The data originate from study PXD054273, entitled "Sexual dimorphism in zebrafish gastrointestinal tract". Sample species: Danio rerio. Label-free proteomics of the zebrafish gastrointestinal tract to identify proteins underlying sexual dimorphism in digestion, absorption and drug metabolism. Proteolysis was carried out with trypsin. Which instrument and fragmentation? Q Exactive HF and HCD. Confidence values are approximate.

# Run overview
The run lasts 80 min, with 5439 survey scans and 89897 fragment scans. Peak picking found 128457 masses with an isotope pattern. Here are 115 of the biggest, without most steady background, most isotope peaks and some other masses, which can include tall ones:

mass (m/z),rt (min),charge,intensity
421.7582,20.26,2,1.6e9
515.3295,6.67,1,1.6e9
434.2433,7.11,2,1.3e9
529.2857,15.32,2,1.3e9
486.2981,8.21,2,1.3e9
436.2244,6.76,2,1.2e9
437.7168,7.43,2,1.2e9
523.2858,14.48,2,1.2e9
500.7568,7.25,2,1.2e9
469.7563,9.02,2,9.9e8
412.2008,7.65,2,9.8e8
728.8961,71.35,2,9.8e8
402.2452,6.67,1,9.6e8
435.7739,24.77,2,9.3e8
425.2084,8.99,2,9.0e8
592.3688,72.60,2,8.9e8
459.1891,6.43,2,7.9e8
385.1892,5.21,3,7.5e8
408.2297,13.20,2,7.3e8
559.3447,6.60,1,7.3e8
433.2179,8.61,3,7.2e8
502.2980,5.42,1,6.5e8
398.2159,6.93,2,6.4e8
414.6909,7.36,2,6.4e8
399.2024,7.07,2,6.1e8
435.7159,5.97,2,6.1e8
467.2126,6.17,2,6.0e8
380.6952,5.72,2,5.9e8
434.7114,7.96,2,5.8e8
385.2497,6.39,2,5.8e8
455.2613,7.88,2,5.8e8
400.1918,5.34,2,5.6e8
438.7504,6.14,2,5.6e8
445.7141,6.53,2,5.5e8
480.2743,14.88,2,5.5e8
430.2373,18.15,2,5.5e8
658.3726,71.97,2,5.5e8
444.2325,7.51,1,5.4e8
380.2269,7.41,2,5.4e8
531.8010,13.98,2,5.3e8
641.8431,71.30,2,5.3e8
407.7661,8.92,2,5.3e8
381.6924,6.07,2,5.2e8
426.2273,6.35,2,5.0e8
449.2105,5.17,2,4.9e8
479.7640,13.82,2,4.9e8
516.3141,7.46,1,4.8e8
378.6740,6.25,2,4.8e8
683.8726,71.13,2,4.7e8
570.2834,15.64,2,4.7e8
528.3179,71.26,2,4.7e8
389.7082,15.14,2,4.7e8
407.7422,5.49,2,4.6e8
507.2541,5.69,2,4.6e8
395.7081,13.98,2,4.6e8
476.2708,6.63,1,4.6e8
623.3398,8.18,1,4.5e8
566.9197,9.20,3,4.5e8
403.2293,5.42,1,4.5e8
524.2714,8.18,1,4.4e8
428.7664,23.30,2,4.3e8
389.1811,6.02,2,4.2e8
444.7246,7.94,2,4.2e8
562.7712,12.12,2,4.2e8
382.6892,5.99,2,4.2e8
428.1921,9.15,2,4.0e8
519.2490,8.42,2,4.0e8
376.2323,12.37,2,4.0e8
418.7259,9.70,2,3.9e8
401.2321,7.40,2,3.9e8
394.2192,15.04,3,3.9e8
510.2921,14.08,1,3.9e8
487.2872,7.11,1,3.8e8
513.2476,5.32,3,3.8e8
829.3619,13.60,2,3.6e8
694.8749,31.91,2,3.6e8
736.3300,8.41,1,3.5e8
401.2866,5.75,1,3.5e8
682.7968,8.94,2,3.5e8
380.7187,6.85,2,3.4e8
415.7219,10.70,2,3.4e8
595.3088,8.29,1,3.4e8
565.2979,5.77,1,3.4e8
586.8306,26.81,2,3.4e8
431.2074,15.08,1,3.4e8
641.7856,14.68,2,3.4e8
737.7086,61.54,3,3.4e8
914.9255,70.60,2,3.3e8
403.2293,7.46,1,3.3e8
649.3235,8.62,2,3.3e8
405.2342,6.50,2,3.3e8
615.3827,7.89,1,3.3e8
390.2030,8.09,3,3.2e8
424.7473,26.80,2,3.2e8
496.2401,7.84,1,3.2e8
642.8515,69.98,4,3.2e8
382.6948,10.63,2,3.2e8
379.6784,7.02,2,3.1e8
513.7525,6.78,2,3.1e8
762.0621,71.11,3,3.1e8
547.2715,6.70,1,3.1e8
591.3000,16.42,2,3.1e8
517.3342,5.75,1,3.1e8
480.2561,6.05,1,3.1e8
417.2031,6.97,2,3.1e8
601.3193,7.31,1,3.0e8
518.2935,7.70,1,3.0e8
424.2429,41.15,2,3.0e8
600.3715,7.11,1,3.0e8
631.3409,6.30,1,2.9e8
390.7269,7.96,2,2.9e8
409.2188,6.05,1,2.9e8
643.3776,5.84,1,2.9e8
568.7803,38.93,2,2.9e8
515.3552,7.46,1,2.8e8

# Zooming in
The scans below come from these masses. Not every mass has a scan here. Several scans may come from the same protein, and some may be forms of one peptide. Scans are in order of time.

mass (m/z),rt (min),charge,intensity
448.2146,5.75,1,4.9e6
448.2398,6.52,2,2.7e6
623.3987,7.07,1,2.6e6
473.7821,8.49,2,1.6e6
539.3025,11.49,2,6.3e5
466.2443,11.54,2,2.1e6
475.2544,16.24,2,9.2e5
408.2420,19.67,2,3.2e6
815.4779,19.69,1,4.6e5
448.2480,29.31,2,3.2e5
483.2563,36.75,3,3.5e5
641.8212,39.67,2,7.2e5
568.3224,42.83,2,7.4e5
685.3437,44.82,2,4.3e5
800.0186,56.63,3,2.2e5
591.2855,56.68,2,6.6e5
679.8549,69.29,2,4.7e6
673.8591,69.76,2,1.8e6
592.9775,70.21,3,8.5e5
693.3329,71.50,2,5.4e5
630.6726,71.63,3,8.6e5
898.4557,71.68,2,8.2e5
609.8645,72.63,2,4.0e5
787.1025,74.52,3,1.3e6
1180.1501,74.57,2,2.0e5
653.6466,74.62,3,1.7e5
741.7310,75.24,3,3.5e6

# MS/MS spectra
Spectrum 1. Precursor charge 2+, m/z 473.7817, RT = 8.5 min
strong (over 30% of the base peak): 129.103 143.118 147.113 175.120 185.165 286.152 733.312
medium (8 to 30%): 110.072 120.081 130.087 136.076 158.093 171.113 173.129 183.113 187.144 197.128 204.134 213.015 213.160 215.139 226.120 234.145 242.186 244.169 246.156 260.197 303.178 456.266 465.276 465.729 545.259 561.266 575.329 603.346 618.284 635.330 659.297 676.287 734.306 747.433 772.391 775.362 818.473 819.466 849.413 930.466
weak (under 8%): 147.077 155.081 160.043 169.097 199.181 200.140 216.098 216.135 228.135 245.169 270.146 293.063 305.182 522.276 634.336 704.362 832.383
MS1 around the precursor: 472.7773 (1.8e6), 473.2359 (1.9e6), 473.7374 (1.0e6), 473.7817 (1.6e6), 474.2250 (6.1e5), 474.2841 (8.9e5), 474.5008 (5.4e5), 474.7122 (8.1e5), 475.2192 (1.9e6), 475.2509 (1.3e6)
Ion assignments:
129.103 → y1-H2O
130.087 → y1-NH3
147.113 → y1
183.113 → b2-NH3
200.140 → b2
216.135 → y2-H2O
234.145 → y2
305.182 → y3
465.276 → precursor-NH3^2
747.433 → y7
818.473 → y8
Best candidate: KAESLIASK (very high)
Protein: a variant or close relative of Aspartate aminotransferase, mitochondrial (got2a, Q7SYK7)

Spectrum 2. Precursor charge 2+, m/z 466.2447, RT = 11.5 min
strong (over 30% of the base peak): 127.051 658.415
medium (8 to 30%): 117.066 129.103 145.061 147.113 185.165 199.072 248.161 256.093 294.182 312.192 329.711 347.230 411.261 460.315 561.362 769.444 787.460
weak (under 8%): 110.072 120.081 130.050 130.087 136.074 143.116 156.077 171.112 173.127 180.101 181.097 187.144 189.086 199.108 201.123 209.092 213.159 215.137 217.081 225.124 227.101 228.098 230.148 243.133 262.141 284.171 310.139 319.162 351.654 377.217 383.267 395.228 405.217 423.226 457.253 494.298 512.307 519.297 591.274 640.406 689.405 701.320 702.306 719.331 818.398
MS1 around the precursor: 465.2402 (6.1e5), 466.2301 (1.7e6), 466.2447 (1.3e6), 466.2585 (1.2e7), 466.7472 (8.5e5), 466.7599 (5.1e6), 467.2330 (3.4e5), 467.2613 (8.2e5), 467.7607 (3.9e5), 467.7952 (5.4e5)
Ion assignments:
110.072 → immonium H
120.081 → immonium F
129.103 → y1-H2O
130.087 → y1-NH3
147.113 → y1
185.165 → a2
213.159 → b2
284.171 → y2
351.654 → y5-NH3^2
591.274 → y4
702.306 → y5-NH3
719.331 → y5
818.398 → y6
Best candidate: LVQFC[+57.0215]HK (high)
Protein: Fumarylacetoacetate hydrolase domain-containing protein 2A isoform X1 (fahd2a, A0A8M9QDP1)

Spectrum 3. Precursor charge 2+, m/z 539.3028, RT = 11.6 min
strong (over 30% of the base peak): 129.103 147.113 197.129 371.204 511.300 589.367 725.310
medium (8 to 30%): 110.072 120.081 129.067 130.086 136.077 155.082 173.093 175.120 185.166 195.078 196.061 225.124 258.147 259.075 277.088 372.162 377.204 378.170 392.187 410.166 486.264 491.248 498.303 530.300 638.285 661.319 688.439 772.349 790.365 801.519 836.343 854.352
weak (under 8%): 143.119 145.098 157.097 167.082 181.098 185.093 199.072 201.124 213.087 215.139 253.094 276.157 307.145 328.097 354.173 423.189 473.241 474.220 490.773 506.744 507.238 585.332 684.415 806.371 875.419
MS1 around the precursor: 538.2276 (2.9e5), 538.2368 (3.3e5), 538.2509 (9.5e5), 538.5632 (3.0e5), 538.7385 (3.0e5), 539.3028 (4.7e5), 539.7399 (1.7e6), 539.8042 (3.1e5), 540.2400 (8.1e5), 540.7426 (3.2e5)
Ion assignments:
129.103 → y1-H2O
130.086 → y1-NH3
147.113 → y1
213.087 → b2-CH4SO
259.075 → b2-H2O
277.088 → b2
372.162 → b3-H2O
530.300 → precursor-H2O^2
589.367 → y5
688.439 → y6
801.519 → y7
Best candidate: EM[+15.9949]LVSNLKK (very high)
Protein: Aspartate aminotransferase, mitochondrial (got2a, Q7SYK7)

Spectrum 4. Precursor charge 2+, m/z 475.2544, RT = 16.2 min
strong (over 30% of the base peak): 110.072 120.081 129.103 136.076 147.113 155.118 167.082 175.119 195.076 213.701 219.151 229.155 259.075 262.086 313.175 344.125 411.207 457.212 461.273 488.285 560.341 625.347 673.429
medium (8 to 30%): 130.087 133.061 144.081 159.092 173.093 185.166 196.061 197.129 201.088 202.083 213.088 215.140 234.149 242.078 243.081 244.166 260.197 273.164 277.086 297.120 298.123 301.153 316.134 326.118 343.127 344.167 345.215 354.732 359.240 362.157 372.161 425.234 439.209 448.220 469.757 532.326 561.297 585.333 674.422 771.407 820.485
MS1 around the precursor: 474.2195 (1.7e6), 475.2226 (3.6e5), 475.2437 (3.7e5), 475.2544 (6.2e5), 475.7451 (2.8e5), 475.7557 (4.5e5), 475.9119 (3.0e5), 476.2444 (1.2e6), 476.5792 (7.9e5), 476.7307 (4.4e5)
Relative to scan 3, this peptide measures about 128.10 Da lighter. Recurring here: that scan's b2 and y1. Shifted by that mass: that scan's y5 to 461.273 (y4 here), y6 to 560.341 (y5 here), y7 to 673.429 (y6 here).
Ion assignments:
129.103 → y1-H2O
130.087 → y1-NH3
147.113 → y1
213.088 → b2-CH4SO
259.075 → b2-H2O
260.197 → y2
277.086 → b2
301.153 → int VSN
372.161 → b3-H2O
461.273 → y4
560.341 → y5
673.429 → y6
Best candidate: EM[+15.9949]LVSNLK (very high)
Protein: Aspartate aminotransferase, mitochondrial (got2a, Q7SYK7)

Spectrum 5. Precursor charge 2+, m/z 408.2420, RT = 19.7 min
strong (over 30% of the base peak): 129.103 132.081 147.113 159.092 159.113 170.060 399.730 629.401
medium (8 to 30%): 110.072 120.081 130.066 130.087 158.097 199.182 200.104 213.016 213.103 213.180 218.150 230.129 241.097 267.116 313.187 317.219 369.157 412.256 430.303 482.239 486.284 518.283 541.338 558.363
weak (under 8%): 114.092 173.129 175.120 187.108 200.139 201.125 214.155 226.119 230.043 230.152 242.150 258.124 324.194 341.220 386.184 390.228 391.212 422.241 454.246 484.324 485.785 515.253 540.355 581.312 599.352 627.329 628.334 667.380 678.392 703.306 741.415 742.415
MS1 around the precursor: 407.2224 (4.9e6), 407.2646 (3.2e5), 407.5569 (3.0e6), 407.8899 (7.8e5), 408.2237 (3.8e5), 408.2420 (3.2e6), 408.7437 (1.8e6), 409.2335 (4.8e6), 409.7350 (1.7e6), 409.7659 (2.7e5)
Ion assignments:
129.103 → y1-H2O
130.087 → y1-NH3
147.113 → y1
159.092 → immonium W
200.104 → int AQ
200.139 → y2-H2O
201.125 → y2-NH3
214.155 → int QI-CO
218.150 → y2
230.129 → a2
242.150 → int QI
258.124 → b2
313.187 → int AQI
317.219 → y3
341.220 → int QIV
369.157 → b3-NH3
386.184 → b3
399.730 → precursor-NH3^2
412.256 → int AQIV
430.303 → y4
482.239 → b4-NH3
541.338 → y5-NH3
558.363 → y5
581.312 → b5-NH3
629.401 → y6
Best candidate: WAQIVAK (very high)
Protein: Aminopeptidase B (rnpep, Q6DGD8)

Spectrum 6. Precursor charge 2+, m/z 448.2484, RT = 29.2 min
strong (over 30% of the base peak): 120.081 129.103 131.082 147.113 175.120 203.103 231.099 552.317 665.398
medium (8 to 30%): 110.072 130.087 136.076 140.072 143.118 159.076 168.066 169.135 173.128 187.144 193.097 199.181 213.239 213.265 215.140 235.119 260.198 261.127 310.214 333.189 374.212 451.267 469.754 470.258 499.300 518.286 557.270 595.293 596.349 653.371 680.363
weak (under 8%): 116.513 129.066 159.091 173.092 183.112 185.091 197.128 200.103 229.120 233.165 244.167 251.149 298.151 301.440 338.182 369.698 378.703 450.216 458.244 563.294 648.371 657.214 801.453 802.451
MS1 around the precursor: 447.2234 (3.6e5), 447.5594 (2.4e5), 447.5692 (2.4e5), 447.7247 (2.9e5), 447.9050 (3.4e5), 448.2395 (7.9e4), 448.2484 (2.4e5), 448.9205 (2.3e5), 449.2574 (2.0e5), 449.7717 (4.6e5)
Ion assignments:
136.076 → immonium Y
175.120 → y1
203.103 → a2
231.099 → b2
338.182 → y2
451.267 → y3
552.317 → y4
648.371 → y5-NH3
665.398 → y5
Best candidate: TELTLYR (high)
Protein: Cerebellin-4-like (si:ch211-142d6.2, E7FG60)

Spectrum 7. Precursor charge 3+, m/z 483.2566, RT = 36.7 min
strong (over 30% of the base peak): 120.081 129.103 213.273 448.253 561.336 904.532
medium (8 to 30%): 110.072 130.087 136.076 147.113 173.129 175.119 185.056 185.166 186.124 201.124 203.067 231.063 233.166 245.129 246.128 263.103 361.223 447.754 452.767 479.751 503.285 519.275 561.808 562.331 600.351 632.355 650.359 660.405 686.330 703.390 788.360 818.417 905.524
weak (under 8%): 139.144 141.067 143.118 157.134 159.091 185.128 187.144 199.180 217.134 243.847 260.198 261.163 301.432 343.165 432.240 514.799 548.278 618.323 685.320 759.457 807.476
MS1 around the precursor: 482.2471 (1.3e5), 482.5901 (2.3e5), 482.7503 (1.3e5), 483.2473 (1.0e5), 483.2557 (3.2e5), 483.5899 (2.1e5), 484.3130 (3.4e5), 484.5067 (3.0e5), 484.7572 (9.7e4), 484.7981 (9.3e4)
Ion assignments:
120.081 → immonium F
173.129 → int LS-CO
175.119 → y1
186.124 → int GK
201.124 → int LS
203.067 → a2
217.134 → int PF-CO
231.063 → b2
245.129 → int PF
361.223 → y3
448.253 → y4
452.767 → y8^2
561.336 → y5
600.351 → y11-H2O^2
660.405 → y6
788.360 → b7
807.476 → y7
904.532 → y8
Best candidate: DDQGKPFVLSSVR (very high)
Protein: Aspartate aminotransferase, mitochondrial (got2a, Q7SYK7)

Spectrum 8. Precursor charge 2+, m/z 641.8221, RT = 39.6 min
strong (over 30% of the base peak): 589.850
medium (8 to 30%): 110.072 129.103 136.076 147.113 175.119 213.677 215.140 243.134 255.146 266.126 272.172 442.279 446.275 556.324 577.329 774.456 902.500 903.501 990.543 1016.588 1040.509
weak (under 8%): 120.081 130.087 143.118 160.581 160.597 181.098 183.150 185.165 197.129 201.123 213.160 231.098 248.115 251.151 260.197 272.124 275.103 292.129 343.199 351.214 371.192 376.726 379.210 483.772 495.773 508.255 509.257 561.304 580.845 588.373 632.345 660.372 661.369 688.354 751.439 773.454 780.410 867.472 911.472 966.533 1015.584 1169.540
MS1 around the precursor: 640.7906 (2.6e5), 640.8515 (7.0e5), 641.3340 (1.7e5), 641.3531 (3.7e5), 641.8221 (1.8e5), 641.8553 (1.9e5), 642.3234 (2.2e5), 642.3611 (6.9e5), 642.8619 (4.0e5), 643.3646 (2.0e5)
Ion assignments:
129.103 → y1-H2O
130.087 → y1-NH3
136.076 → immonium Y
147.113 → y1
215.140 → a2
243.134 → b2
260.197 → y2
588.373 → y5
751.439 → y6
911.472 → y7
1040.509 → y8
Best candidate: LEEC[+57.0215]YSQIIK (very high)
Protein: Aminopeptidase B (rnpep, Q6DGD8)

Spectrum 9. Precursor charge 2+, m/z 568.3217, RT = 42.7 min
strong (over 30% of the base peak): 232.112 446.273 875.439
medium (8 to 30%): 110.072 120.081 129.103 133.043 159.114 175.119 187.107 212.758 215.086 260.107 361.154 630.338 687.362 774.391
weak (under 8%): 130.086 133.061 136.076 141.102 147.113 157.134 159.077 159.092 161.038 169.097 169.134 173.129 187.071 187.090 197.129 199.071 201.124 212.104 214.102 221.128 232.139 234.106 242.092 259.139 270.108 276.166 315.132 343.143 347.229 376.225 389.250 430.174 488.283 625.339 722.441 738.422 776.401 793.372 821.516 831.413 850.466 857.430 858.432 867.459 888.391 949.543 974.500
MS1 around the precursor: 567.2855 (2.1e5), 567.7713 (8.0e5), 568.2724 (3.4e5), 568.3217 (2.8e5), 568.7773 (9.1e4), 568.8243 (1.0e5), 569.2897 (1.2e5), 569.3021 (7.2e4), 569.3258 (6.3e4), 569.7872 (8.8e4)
Ion assignments:
129.103 → y1-H2O
130.086 → y1-NH3
136.076 → immonium Y
147.113 → y1
159.077 → a2
187.071 → b2
315.132 → b3
347.229 → y3
722.441 → y6
821.516 → y7
Best candidate: ADQVYIVLSK (high)
Protein: Cerebellin-4-like (si:ch211-142d6.2, E7FG60)

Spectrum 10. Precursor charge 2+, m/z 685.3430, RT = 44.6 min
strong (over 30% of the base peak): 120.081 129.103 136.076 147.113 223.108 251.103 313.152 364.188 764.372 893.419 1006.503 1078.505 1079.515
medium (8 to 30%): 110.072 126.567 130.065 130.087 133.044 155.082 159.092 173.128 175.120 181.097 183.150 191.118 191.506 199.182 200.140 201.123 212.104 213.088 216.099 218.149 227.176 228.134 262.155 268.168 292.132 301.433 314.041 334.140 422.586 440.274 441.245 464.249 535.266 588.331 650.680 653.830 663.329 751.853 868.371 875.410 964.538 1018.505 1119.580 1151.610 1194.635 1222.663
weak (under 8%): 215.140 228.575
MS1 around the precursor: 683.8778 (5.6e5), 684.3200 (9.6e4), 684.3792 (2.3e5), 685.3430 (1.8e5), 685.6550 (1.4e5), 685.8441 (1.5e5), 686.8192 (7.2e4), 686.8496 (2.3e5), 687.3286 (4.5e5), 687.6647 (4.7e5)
Ion assignments:
133.044 → immonium C(cam)
136.076 → immonium Y
175.120 → y1
223.108 → a2
251.103 → b2
262.155 → y2
364.188 → b3
535.266 → y4
663.329 → y5
764.372 → y6
875.410 → y7-H2O
893.419 → y7
1006.503 → y8
1119.580 → y9
Best candidate: SYLIETQC[+57.0215]LSR (very high)
Protein: Caveolin (cav3, Q6YLH7)

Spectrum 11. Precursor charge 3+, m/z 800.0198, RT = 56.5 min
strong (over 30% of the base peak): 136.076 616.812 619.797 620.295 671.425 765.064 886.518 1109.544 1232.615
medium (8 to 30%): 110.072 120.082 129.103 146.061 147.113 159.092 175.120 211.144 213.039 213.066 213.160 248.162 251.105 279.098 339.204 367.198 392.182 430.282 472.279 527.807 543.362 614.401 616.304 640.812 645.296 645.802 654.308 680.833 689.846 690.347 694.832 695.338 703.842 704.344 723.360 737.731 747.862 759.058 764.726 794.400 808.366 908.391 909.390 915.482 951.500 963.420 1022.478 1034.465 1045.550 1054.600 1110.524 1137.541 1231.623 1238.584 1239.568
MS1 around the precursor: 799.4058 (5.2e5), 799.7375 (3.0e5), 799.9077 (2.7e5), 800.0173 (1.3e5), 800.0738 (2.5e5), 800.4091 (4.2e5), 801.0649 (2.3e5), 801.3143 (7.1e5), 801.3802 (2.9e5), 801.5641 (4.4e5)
Ion assignments: -
Best candidate: unassigned

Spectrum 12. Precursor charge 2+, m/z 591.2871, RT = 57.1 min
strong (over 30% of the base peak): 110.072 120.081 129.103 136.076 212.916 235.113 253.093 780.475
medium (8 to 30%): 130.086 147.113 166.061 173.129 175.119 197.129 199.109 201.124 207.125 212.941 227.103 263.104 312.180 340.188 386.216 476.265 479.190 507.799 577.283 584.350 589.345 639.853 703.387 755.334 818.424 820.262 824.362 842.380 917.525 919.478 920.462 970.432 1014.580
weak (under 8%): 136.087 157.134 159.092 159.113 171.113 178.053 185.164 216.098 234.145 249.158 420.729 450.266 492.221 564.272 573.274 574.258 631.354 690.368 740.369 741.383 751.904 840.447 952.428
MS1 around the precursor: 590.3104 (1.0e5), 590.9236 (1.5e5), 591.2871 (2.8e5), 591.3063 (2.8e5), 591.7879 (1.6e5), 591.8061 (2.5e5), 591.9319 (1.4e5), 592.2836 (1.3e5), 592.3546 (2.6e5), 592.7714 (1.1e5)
Ion assignments:
120.081 → immonium F
129.103 → y1-H2O
130.086 → y1-NH3
147.113 → y1
234.145 → y2
263.104 → b2
577.283 → y5
690.368 → y6
818.424 → y8
919.478 → y9
Best candidate: DFTGALDDISK (high)
Protein: a variant or close relative of Aspartate aminotransferase, mitochondrial (got2a, Q7SYK7)

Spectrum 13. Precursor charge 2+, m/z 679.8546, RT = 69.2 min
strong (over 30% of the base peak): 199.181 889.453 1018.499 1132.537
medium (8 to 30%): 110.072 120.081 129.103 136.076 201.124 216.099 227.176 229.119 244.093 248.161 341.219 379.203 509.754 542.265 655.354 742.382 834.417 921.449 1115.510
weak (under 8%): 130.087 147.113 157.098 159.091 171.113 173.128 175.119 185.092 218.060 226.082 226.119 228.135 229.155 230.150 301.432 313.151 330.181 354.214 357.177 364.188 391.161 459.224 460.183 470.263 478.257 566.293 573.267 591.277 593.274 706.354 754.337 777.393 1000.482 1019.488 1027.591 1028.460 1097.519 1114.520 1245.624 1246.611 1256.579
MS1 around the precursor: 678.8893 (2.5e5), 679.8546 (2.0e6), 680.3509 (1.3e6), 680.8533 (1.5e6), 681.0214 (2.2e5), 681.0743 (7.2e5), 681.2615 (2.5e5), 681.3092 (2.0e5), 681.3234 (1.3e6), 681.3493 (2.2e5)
Ion assignments:
120.081 → immonium F
129.103 → y1-H2O
130.087 → y1-NH3
136.076 → immonium Y
147.113 → y1
173.128 → int SI-CO
199.181 → a2
201.124 → int SI
216.099 → int NE-CO
226.082 → int NE-H2O
227.176 → b2
228.135 → int IN
230.150 → y2-H2O
244.093 → int NE
248.161 → y2
341.219 → b3
357.177 → int INE
364.188 → int SIY
379.203 → y3
391.161 → int NEF
470.263 → b4
509.754 → y8^2
542.265 → y4
655.354 → y5
742.382 → y6
889.453 → y7
1000.482 → y8-H2O
1018.499 → y8
1114.520 → y9-H2O
1115.510 → y9-NH3
1132.537 → y9
1245.624 → y10
Best candidate: LINEFSIYMTK (very high)
Protein: Aspartate aminotransferase, mitochondrial (got2a, Q7SYK7)
Probable second peptide in the scan: DLLPSGAIDAMTR [z=2] - y1 175.119, b2 229.119, y5 593.274, y6 706.354, y7 777.393, y8 834.417, y9 921.449

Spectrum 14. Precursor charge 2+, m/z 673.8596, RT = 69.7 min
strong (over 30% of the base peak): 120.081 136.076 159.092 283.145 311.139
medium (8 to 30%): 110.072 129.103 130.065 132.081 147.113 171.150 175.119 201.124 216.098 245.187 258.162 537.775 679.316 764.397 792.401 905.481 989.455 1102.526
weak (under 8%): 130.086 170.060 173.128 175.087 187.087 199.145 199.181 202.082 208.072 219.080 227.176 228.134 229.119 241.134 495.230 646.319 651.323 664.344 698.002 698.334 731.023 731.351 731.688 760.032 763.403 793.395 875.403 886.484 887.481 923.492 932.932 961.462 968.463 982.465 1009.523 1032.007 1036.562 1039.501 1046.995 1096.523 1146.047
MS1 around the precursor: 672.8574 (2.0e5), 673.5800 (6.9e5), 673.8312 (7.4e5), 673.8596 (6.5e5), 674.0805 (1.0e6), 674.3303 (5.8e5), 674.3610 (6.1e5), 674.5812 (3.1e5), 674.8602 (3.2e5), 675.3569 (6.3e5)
Ion assignments:
110.072 → immonium H
120.081 → immonium F
136.076 → immonium Y
227.176 → y2-H2O
245.187 → y2
283.145 → a2
311.139 → b2
495.230 → b8^2
875.403 → b7
905.481 → y8-H2O
923.492 → y8
989.455 → b8
1036.562 → y9
1102.526 → b9
Best candidate: YFIEQGHNILL (very high)
Protein: Aspartate aminotransferase, mitochondrial (got2a, Q7SYK7)

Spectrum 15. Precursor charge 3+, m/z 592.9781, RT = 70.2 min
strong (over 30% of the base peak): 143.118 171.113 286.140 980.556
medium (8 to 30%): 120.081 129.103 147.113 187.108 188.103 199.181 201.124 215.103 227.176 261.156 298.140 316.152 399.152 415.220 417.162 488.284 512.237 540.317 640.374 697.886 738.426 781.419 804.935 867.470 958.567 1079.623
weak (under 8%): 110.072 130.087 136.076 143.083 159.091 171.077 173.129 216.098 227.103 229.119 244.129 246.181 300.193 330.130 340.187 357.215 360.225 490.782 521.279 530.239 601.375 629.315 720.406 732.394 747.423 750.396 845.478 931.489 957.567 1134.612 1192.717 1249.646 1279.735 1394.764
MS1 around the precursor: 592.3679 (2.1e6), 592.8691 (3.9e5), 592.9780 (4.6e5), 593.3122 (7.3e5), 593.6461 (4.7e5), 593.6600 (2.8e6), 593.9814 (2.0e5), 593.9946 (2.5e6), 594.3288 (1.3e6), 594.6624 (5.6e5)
Ion assignments:
129.103 → y1-H2O
130.087 → y1-NH3
136.076 → immonium Y
147.113 → y1
159.091 → immonium W
188.103 → a2
216.098 → b2
246.181 → y2
357.215 → y3-H2O
521.279 → y12^3
629.315 → b10-NH3^2
781.419 → y12^2
931.489 → y7
Best candidate: NTPELYKEWLQEVK (moderate)
Protein: Aspartate aminotransferase, mitochondrial (got2a, Q7SYK7), if the peptide is right

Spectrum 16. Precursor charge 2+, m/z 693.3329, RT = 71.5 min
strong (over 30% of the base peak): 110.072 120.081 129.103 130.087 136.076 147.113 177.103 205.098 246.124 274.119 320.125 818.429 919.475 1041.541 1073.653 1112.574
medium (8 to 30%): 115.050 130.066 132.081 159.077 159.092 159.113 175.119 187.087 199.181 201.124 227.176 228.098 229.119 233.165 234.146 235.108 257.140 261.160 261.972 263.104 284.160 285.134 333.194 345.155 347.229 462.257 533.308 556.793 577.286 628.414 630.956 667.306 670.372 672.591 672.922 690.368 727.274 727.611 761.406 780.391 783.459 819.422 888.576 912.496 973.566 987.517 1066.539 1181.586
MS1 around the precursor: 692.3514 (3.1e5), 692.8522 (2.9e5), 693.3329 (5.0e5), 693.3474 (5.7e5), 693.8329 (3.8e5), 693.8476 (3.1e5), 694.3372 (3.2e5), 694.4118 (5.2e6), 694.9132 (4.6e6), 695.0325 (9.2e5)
Relative to scan 12, this peptide measures about 204.09 Da heavier. The peaks in common include that scan's y1, y2, y5, y6, y8 and y9.
Ion assignments:
120.081 → immonium F
129.103 → y1-H2O
130.087 → y1-NH3
147.113 → y1
177.103 → a2
187.087 → b2-H2O
205.098 → b2
234.146 → y2
320.125 → b3
347.229 → y3
462.257 → y4
577.286 → y5
690.368 → y6
761.406 → y7
818.429 → y8
919.475 → y9
1066.539 → y10
Best candidate: GFDFTGALDDISK (very high)
Protein: a variant or close relative of Aspartate aminotransferase, mitochondrial (got2a, Q7SYK7)

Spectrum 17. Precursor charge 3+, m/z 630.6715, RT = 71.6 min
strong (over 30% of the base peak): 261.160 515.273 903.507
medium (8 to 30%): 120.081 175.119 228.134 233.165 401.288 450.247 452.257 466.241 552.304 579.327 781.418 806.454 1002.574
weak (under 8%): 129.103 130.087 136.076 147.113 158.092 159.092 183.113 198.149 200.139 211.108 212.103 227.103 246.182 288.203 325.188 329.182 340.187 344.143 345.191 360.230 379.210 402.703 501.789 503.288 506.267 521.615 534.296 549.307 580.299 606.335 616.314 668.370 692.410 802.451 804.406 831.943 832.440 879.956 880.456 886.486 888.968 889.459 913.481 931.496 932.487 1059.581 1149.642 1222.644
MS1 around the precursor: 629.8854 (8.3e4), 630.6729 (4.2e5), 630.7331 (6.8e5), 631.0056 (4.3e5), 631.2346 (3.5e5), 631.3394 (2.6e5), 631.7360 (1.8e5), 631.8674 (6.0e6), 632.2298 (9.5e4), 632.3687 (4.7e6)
Ion assignments:
129.103 → y1-H2O
130.087 → y1-NH3
136.076 → immonium Y
147.113 → y1
159.092 → immonium W
200.139 → a2
211.108 → b2-NH3
228.134 → b2
246.182 → y2
329.182 → b3
466.241 → y7^2
503.288 → y4
668.370 → b6
781.418 → y12^2
802.451 → y6
831.943 → y13^2
832.440 → y13^2 iso1
879.956 → y14-H2O^2
880.456 → y14-NH3^2
888.968 → y14^2
913.481 → y7-H2O
931.496 → y7
1059.581 → y8
1222.644 → y9
Best candidate: LNTPELYKEWLQEVK (very high)
Protein: Aspartate aminotransferase, mitochondrial (got2a, Q7SYK7)

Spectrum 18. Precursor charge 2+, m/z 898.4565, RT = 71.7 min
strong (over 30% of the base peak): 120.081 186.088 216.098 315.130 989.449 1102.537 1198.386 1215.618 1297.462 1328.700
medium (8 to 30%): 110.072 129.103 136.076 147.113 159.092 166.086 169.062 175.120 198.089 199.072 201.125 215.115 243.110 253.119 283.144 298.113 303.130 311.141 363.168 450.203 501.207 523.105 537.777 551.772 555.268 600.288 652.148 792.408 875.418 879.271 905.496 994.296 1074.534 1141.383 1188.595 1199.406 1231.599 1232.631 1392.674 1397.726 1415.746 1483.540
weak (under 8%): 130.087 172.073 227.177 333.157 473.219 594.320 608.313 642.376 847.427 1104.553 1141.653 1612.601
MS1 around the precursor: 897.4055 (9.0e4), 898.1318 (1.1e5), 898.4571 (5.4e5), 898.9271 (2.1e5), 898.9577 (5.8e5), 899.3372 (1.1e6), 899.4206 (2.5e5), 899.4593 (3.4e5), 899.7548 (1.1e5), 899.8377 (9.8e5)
Against scan 14, the neutral mass is about 449.19 Da heavier. Recurring here: that scan's b2, b7, b8 and b9.
Ion assignments:
110.072 → immonium H
120.081 → immonium F
136.076 → immonium Y
166.086 → y1
253.119 → y2
283.144 → a2
303.130 → int SQS
311.141 → b2
315.130 → int EQG
363.168 → y3-H2O
450.203 → y4-H2O
551.772 → b9^2
608.313 → b10^2
875.418 → b7
989.449 → b8
1074.534 → a9
1102.537 → b9
1215.618 → b10
1328.700 → b11
1397.726 → b12-H2O
1415.746 → b12
Best candidate: YFIEQGHNILLSQSF (very high)
Protein: Aspartate aminotransferase, mitochondrial (got2a, Q7SYK7)

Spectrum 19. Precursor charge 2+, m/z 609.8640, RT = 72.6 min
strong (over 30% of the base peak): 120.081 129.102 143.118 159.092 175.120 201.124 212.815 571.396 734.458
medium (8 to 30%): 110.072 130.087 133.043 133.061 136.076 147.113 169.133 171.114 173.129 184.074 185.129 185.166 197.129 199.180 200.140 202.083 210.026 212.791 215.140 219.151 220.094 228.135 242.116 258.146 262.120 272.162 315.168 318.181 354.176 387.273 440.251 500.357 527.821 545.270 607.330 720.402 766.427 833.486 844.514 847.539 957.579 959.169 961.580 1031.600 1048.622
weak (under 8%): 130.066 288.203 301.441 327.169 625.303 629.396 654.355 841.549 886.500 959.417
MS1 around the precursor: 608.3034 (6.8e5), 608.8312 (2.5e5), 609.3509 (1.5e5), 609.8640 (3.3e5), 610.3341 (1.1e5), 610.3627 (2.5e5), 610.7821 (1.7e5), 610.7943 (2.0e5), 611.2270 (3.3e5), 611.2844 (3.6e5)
Ion assignments:
136.076 → immonium Y
143.118 → a2
171.114 → b2
175.120 → y1
258.146 → b3
288.203 → y2
315.168 → int LSN
354.176 → b4-H2O
387.273 → y3
500.357 → y4
571.396 → y5
734.458 → y6
847.539 → y7
961.580 → y8
1031.600 → y9-NH3
1048.622 → y9
Best candidate: GLSNLYALVLR (very high)
Protein: Biglycan a isoform X1 (bgna, A0AC58G6Q8)

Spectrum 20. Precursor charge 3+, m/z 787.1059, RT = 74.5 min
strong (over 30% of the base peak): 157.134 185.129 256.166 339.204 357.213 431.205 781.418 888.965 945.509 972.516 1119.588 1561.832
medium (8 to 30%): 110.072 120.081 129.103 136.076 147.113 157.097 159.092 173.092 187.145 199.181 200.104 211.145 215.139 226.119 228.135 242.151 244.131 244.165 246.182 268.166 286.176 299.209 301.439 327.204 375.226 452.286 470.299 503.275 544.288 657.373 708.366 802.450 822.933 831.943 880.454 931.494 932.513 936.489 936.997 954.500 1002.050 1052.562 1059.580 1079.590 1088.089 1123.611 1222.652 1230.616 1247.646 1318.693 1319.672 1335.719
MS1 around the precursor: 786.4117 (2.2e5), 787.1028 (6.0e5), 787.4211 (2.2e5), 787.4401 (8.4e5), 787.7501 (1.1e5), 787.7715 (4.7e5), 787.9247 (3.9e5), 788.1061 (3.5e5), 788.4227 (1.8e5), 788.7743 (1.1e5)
Compared with scan 17, the neutral mass is about 469.30 Da heavier. Recurring here: that scan's y2, y6, y7, y8, y9, y12^2, y13^2 and y14^2.
Ion assignments:
129.103 → y1-H2O
136.076 → immonium Y
147.113 → y1
157.134 → a2
159.092 → immonium W
173.092 → int AT
185.129 → b2
187.145 → int TI-CO
215.139 → int TI
226.119 → int AAT-H2O
228.135 → int LN
242.151 → int LQ
244.131 → int AAT
246.182 → y2
256.166 → b3
268.166 → int ATI-H2O
286.176 → int ATI
339.204 → b4-H2O
357.213 → b4
375.226 → y3
452.286 → b5-H2O
470.299 → b5
781.418 → y12^2
802.450 → y6
822.933 → y13-H2O^2
831.943 → y13^2
880.454 → y14-NH3^2
888.965 → y14^2
931.494 → y7
936.997 → y15-NH3^2
945.509 → y15^2
1002.050 → y16^2
1052.562 → y17^2
1059.580 → y8
1088.089 → y18^2
1123.611 → y19^2
1222.652 → y9
1561.832 → y12
Best candidate: IAATILNTPELYKEWLQEVK (very high)
Protein: Aspartate aminotransferase, mitochondrial (got2a, Q7SYK7)

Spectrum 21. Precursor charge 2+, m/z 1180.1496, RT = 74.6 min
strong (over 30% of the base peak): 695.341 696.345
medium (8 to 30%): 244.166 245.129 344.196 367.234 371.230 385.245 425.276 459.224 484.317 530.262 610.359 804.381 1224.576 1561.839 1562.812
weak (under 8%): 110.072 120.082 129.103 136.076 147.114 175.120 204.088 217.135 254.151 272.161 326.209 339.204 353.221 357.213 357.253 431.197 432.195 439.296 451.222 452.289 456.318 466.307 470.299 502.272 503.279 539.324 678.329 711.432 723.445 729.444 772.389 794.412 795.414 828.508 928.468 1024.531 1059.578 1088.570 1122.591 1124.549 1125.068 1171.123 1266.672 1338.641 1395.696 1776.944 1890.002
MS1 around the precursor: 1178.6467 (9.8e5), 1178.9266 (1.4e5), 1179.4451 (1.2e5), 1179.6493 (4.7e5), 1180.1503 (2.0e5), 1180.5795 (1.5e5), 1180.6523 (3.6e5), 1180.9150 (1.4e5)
The same neutral mass as scan 20, in a different charge state and at about the same time. Shared peaks include that scan's b4, b5, y1, y8 and y12.
Ion assignments:
129.103 → y1-H2O
136.076 → immonium Y
147.114 → y1
339.204 → b4-H2O
357.213 → b4
452.289 → b5-H2O
470.299 → b5
503.279 → y4
1059.578 → y8
1171.123 → precursor-H2O^2
1561.839 → y12
1776.944 → y14
1890.002 → y15
Best candidate: IAATILNTPELYKEWLQEVK (high)
Protein: Aspartate aminotransferase, mitochondrial (got2a, Q7SYK7)

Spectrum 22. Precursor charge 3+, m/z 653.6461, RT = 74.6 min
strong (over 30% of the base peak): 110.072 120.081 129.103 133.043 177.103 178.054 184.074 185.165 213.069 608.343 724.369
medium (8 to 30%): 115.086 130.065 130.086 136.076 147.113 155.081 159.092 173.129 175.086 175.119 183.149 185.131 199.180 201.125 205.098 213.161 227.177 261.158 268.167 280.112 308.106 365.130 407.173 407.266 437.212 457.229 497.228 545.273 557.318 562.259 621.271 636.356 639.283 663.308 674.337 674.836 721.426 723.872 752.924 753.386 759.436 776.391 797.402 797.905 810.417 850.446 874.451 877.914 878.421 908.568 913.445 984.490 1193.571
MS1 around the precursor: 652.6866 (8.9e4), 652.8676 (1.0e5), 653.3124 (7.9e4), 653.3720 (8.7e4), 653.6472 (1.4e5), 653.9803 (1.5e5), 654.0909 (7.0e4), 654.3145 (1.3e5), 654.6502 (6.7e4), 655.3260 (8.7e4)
Ion assignments:
110.072 → immonium H
120.081 → immonium F
133.043 → immonium C(cam)
136.076 → immonium Y
175.119 → y1
177.103 → a2
205.098 → b2
365.130 → b3
407.173 → int C[+57.0215]FV
457.229 → y8^2
562.259 → y5
663.308 → y6
674.337 → y12^2
674.836 → y12^2 iso1
723.872 → y13^2
724.369 → y13^2 iso1
776.391 → y7
797.402 → y14^2
797.905 → y14^2 iso1
913.445 → y8
984.490 → y9
Best candidate: GFC[+57.0215]FVSYLAHLTGDQSR selected as M+1 (very high)
Protein: Aminopeptidase B (rnpep, Q6DGD8)

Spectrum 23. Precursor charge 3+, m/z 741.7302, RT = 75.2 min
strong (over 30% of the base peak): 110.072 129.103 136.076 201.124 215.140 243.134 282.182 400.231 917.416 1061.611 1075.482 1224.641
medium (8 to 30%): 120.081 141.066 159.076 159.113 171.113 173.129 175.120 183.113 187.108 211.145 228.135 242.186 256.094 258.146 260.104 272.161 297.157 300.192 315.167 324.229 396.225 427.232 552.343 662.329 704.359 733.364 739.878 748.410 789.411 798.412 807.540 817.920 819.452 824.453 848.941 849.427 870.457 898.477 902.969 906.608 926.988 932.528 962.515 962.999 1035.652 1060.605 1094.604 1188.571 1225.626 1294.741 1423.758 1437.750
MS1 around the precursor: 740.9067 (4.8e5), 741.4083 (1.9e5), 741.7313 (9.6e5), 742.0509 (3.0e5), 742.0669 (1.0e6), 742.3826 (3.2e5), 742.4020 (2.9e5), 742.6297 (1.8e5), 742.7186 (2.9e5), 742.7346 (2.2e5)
Ion assignments:
110.072 → immonium H
136.076 → immonium Y
173.129 → a2
183.113 → b2-H2O
201.124 → b2
228.135 → int VAG
258.146 → int SVA
272.161 → y3-H2O
282.182 → b3-H2O
300.192 → b3
315.167 → int SVAG
427.232 → y4
748.410 → y7
789.411 → y15-H2O^2
798.412 → y15^2
819.452 → y8
848.941 → y16^2
898.477 → y17^2
926.988 → y18^2
932.528 → y9
962.515 → y19^2
1224.641 → y11
1437.750 → y13
Best candidate: ISVAGVTSANVEYLAHAIHAVT (very high)
Protein: Aspartate aminotransferase, mitochondrial (got2a, Q7SYK7)

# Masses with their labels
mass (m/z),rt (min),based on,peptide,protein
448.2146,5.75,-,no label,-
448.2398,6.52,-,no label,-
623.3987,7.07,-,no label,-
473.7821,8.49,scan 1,KAESLIASK,a variant or close relative of got2a
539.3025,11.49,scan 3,EM[+15.9949]LVSNLKK,got2a
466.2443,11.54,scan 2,LVQFC[+57.0215]HK,fahd2a
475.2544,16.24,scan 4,EM[+15.9949]LVSNLK,got2a
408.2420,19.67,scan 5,WAQIVAK,rnpep
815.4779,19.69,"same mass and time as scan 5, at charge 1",WAQIVAK,rnpep
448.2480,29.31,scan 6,TELTLYR,si:ch211-142d6.2
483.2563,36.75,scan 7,DDQGKPFVLSSVR,got2a
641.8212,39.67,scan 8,LEEC[+57.0215]YSQIIK,rnpep
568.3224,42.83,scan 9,ADQVYIVLSK,si:ch211-142d6.2
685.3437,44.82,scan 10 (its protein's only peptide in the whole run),SYLIETQC[+57.0215]LSR,cav3 (rests on one peptide)
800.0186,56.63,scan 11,no label,-
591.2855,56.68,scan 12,DFTGALDDISK,a variant or close relative of got2a
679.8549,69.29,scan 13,LINEFSIYMTK,got2a
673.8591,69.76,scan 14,YFIEQGHNILL,got2a
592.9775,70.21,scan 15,NTPELYKEWLQEVK (uncertain),"got2a, if the peptide is right"
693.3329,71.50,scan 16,GFDFTGALDDISK,a variant or close relative of got2a
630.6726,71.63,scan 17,LNTPELYKEWLQEVK,got2a
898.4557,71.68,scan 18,YFIEQGHNILLSQSF,got2a
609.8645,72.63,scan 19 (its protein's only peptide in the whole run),GLSNLYALVLR,bgna (rests on one peptide)
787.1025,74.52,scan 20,IAATILNTPELYKEWLQEVK,got2a
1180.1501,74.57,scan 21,IAATILNTPELYKEWLQEVK,got2a
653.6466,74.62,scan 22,GFC[+57.0215]FVSYLAHLTGDQSR selected as M+1,rnpep
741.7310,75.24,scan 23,ISVAGVTSANVEYLAHAIHAVT,got2a

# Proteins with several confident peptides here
- Scans 1, 3, 4, 7, 12, 13, 14, 16, 17, 18, 20, 21 and 23: 12 peptides of Aspartate aminotransferase, mitochondrial (got2a, Q7SYK7) or of its close relatives. Scan 15 may belong here too.
- Scans 5, 8 and 22: 3 peptides of Aminopeptidase B (rnpep, Q6DGD8). These scans cover residues 397-413, 536-545 and 555-561 of its 626 residues.
- Scans 6 and 9: 2 peptides of Cerebellin-4-like (si:ch211-142d6.2, E7FG60). These scans cover residues 148-154 and 186-195 of its 216 residues.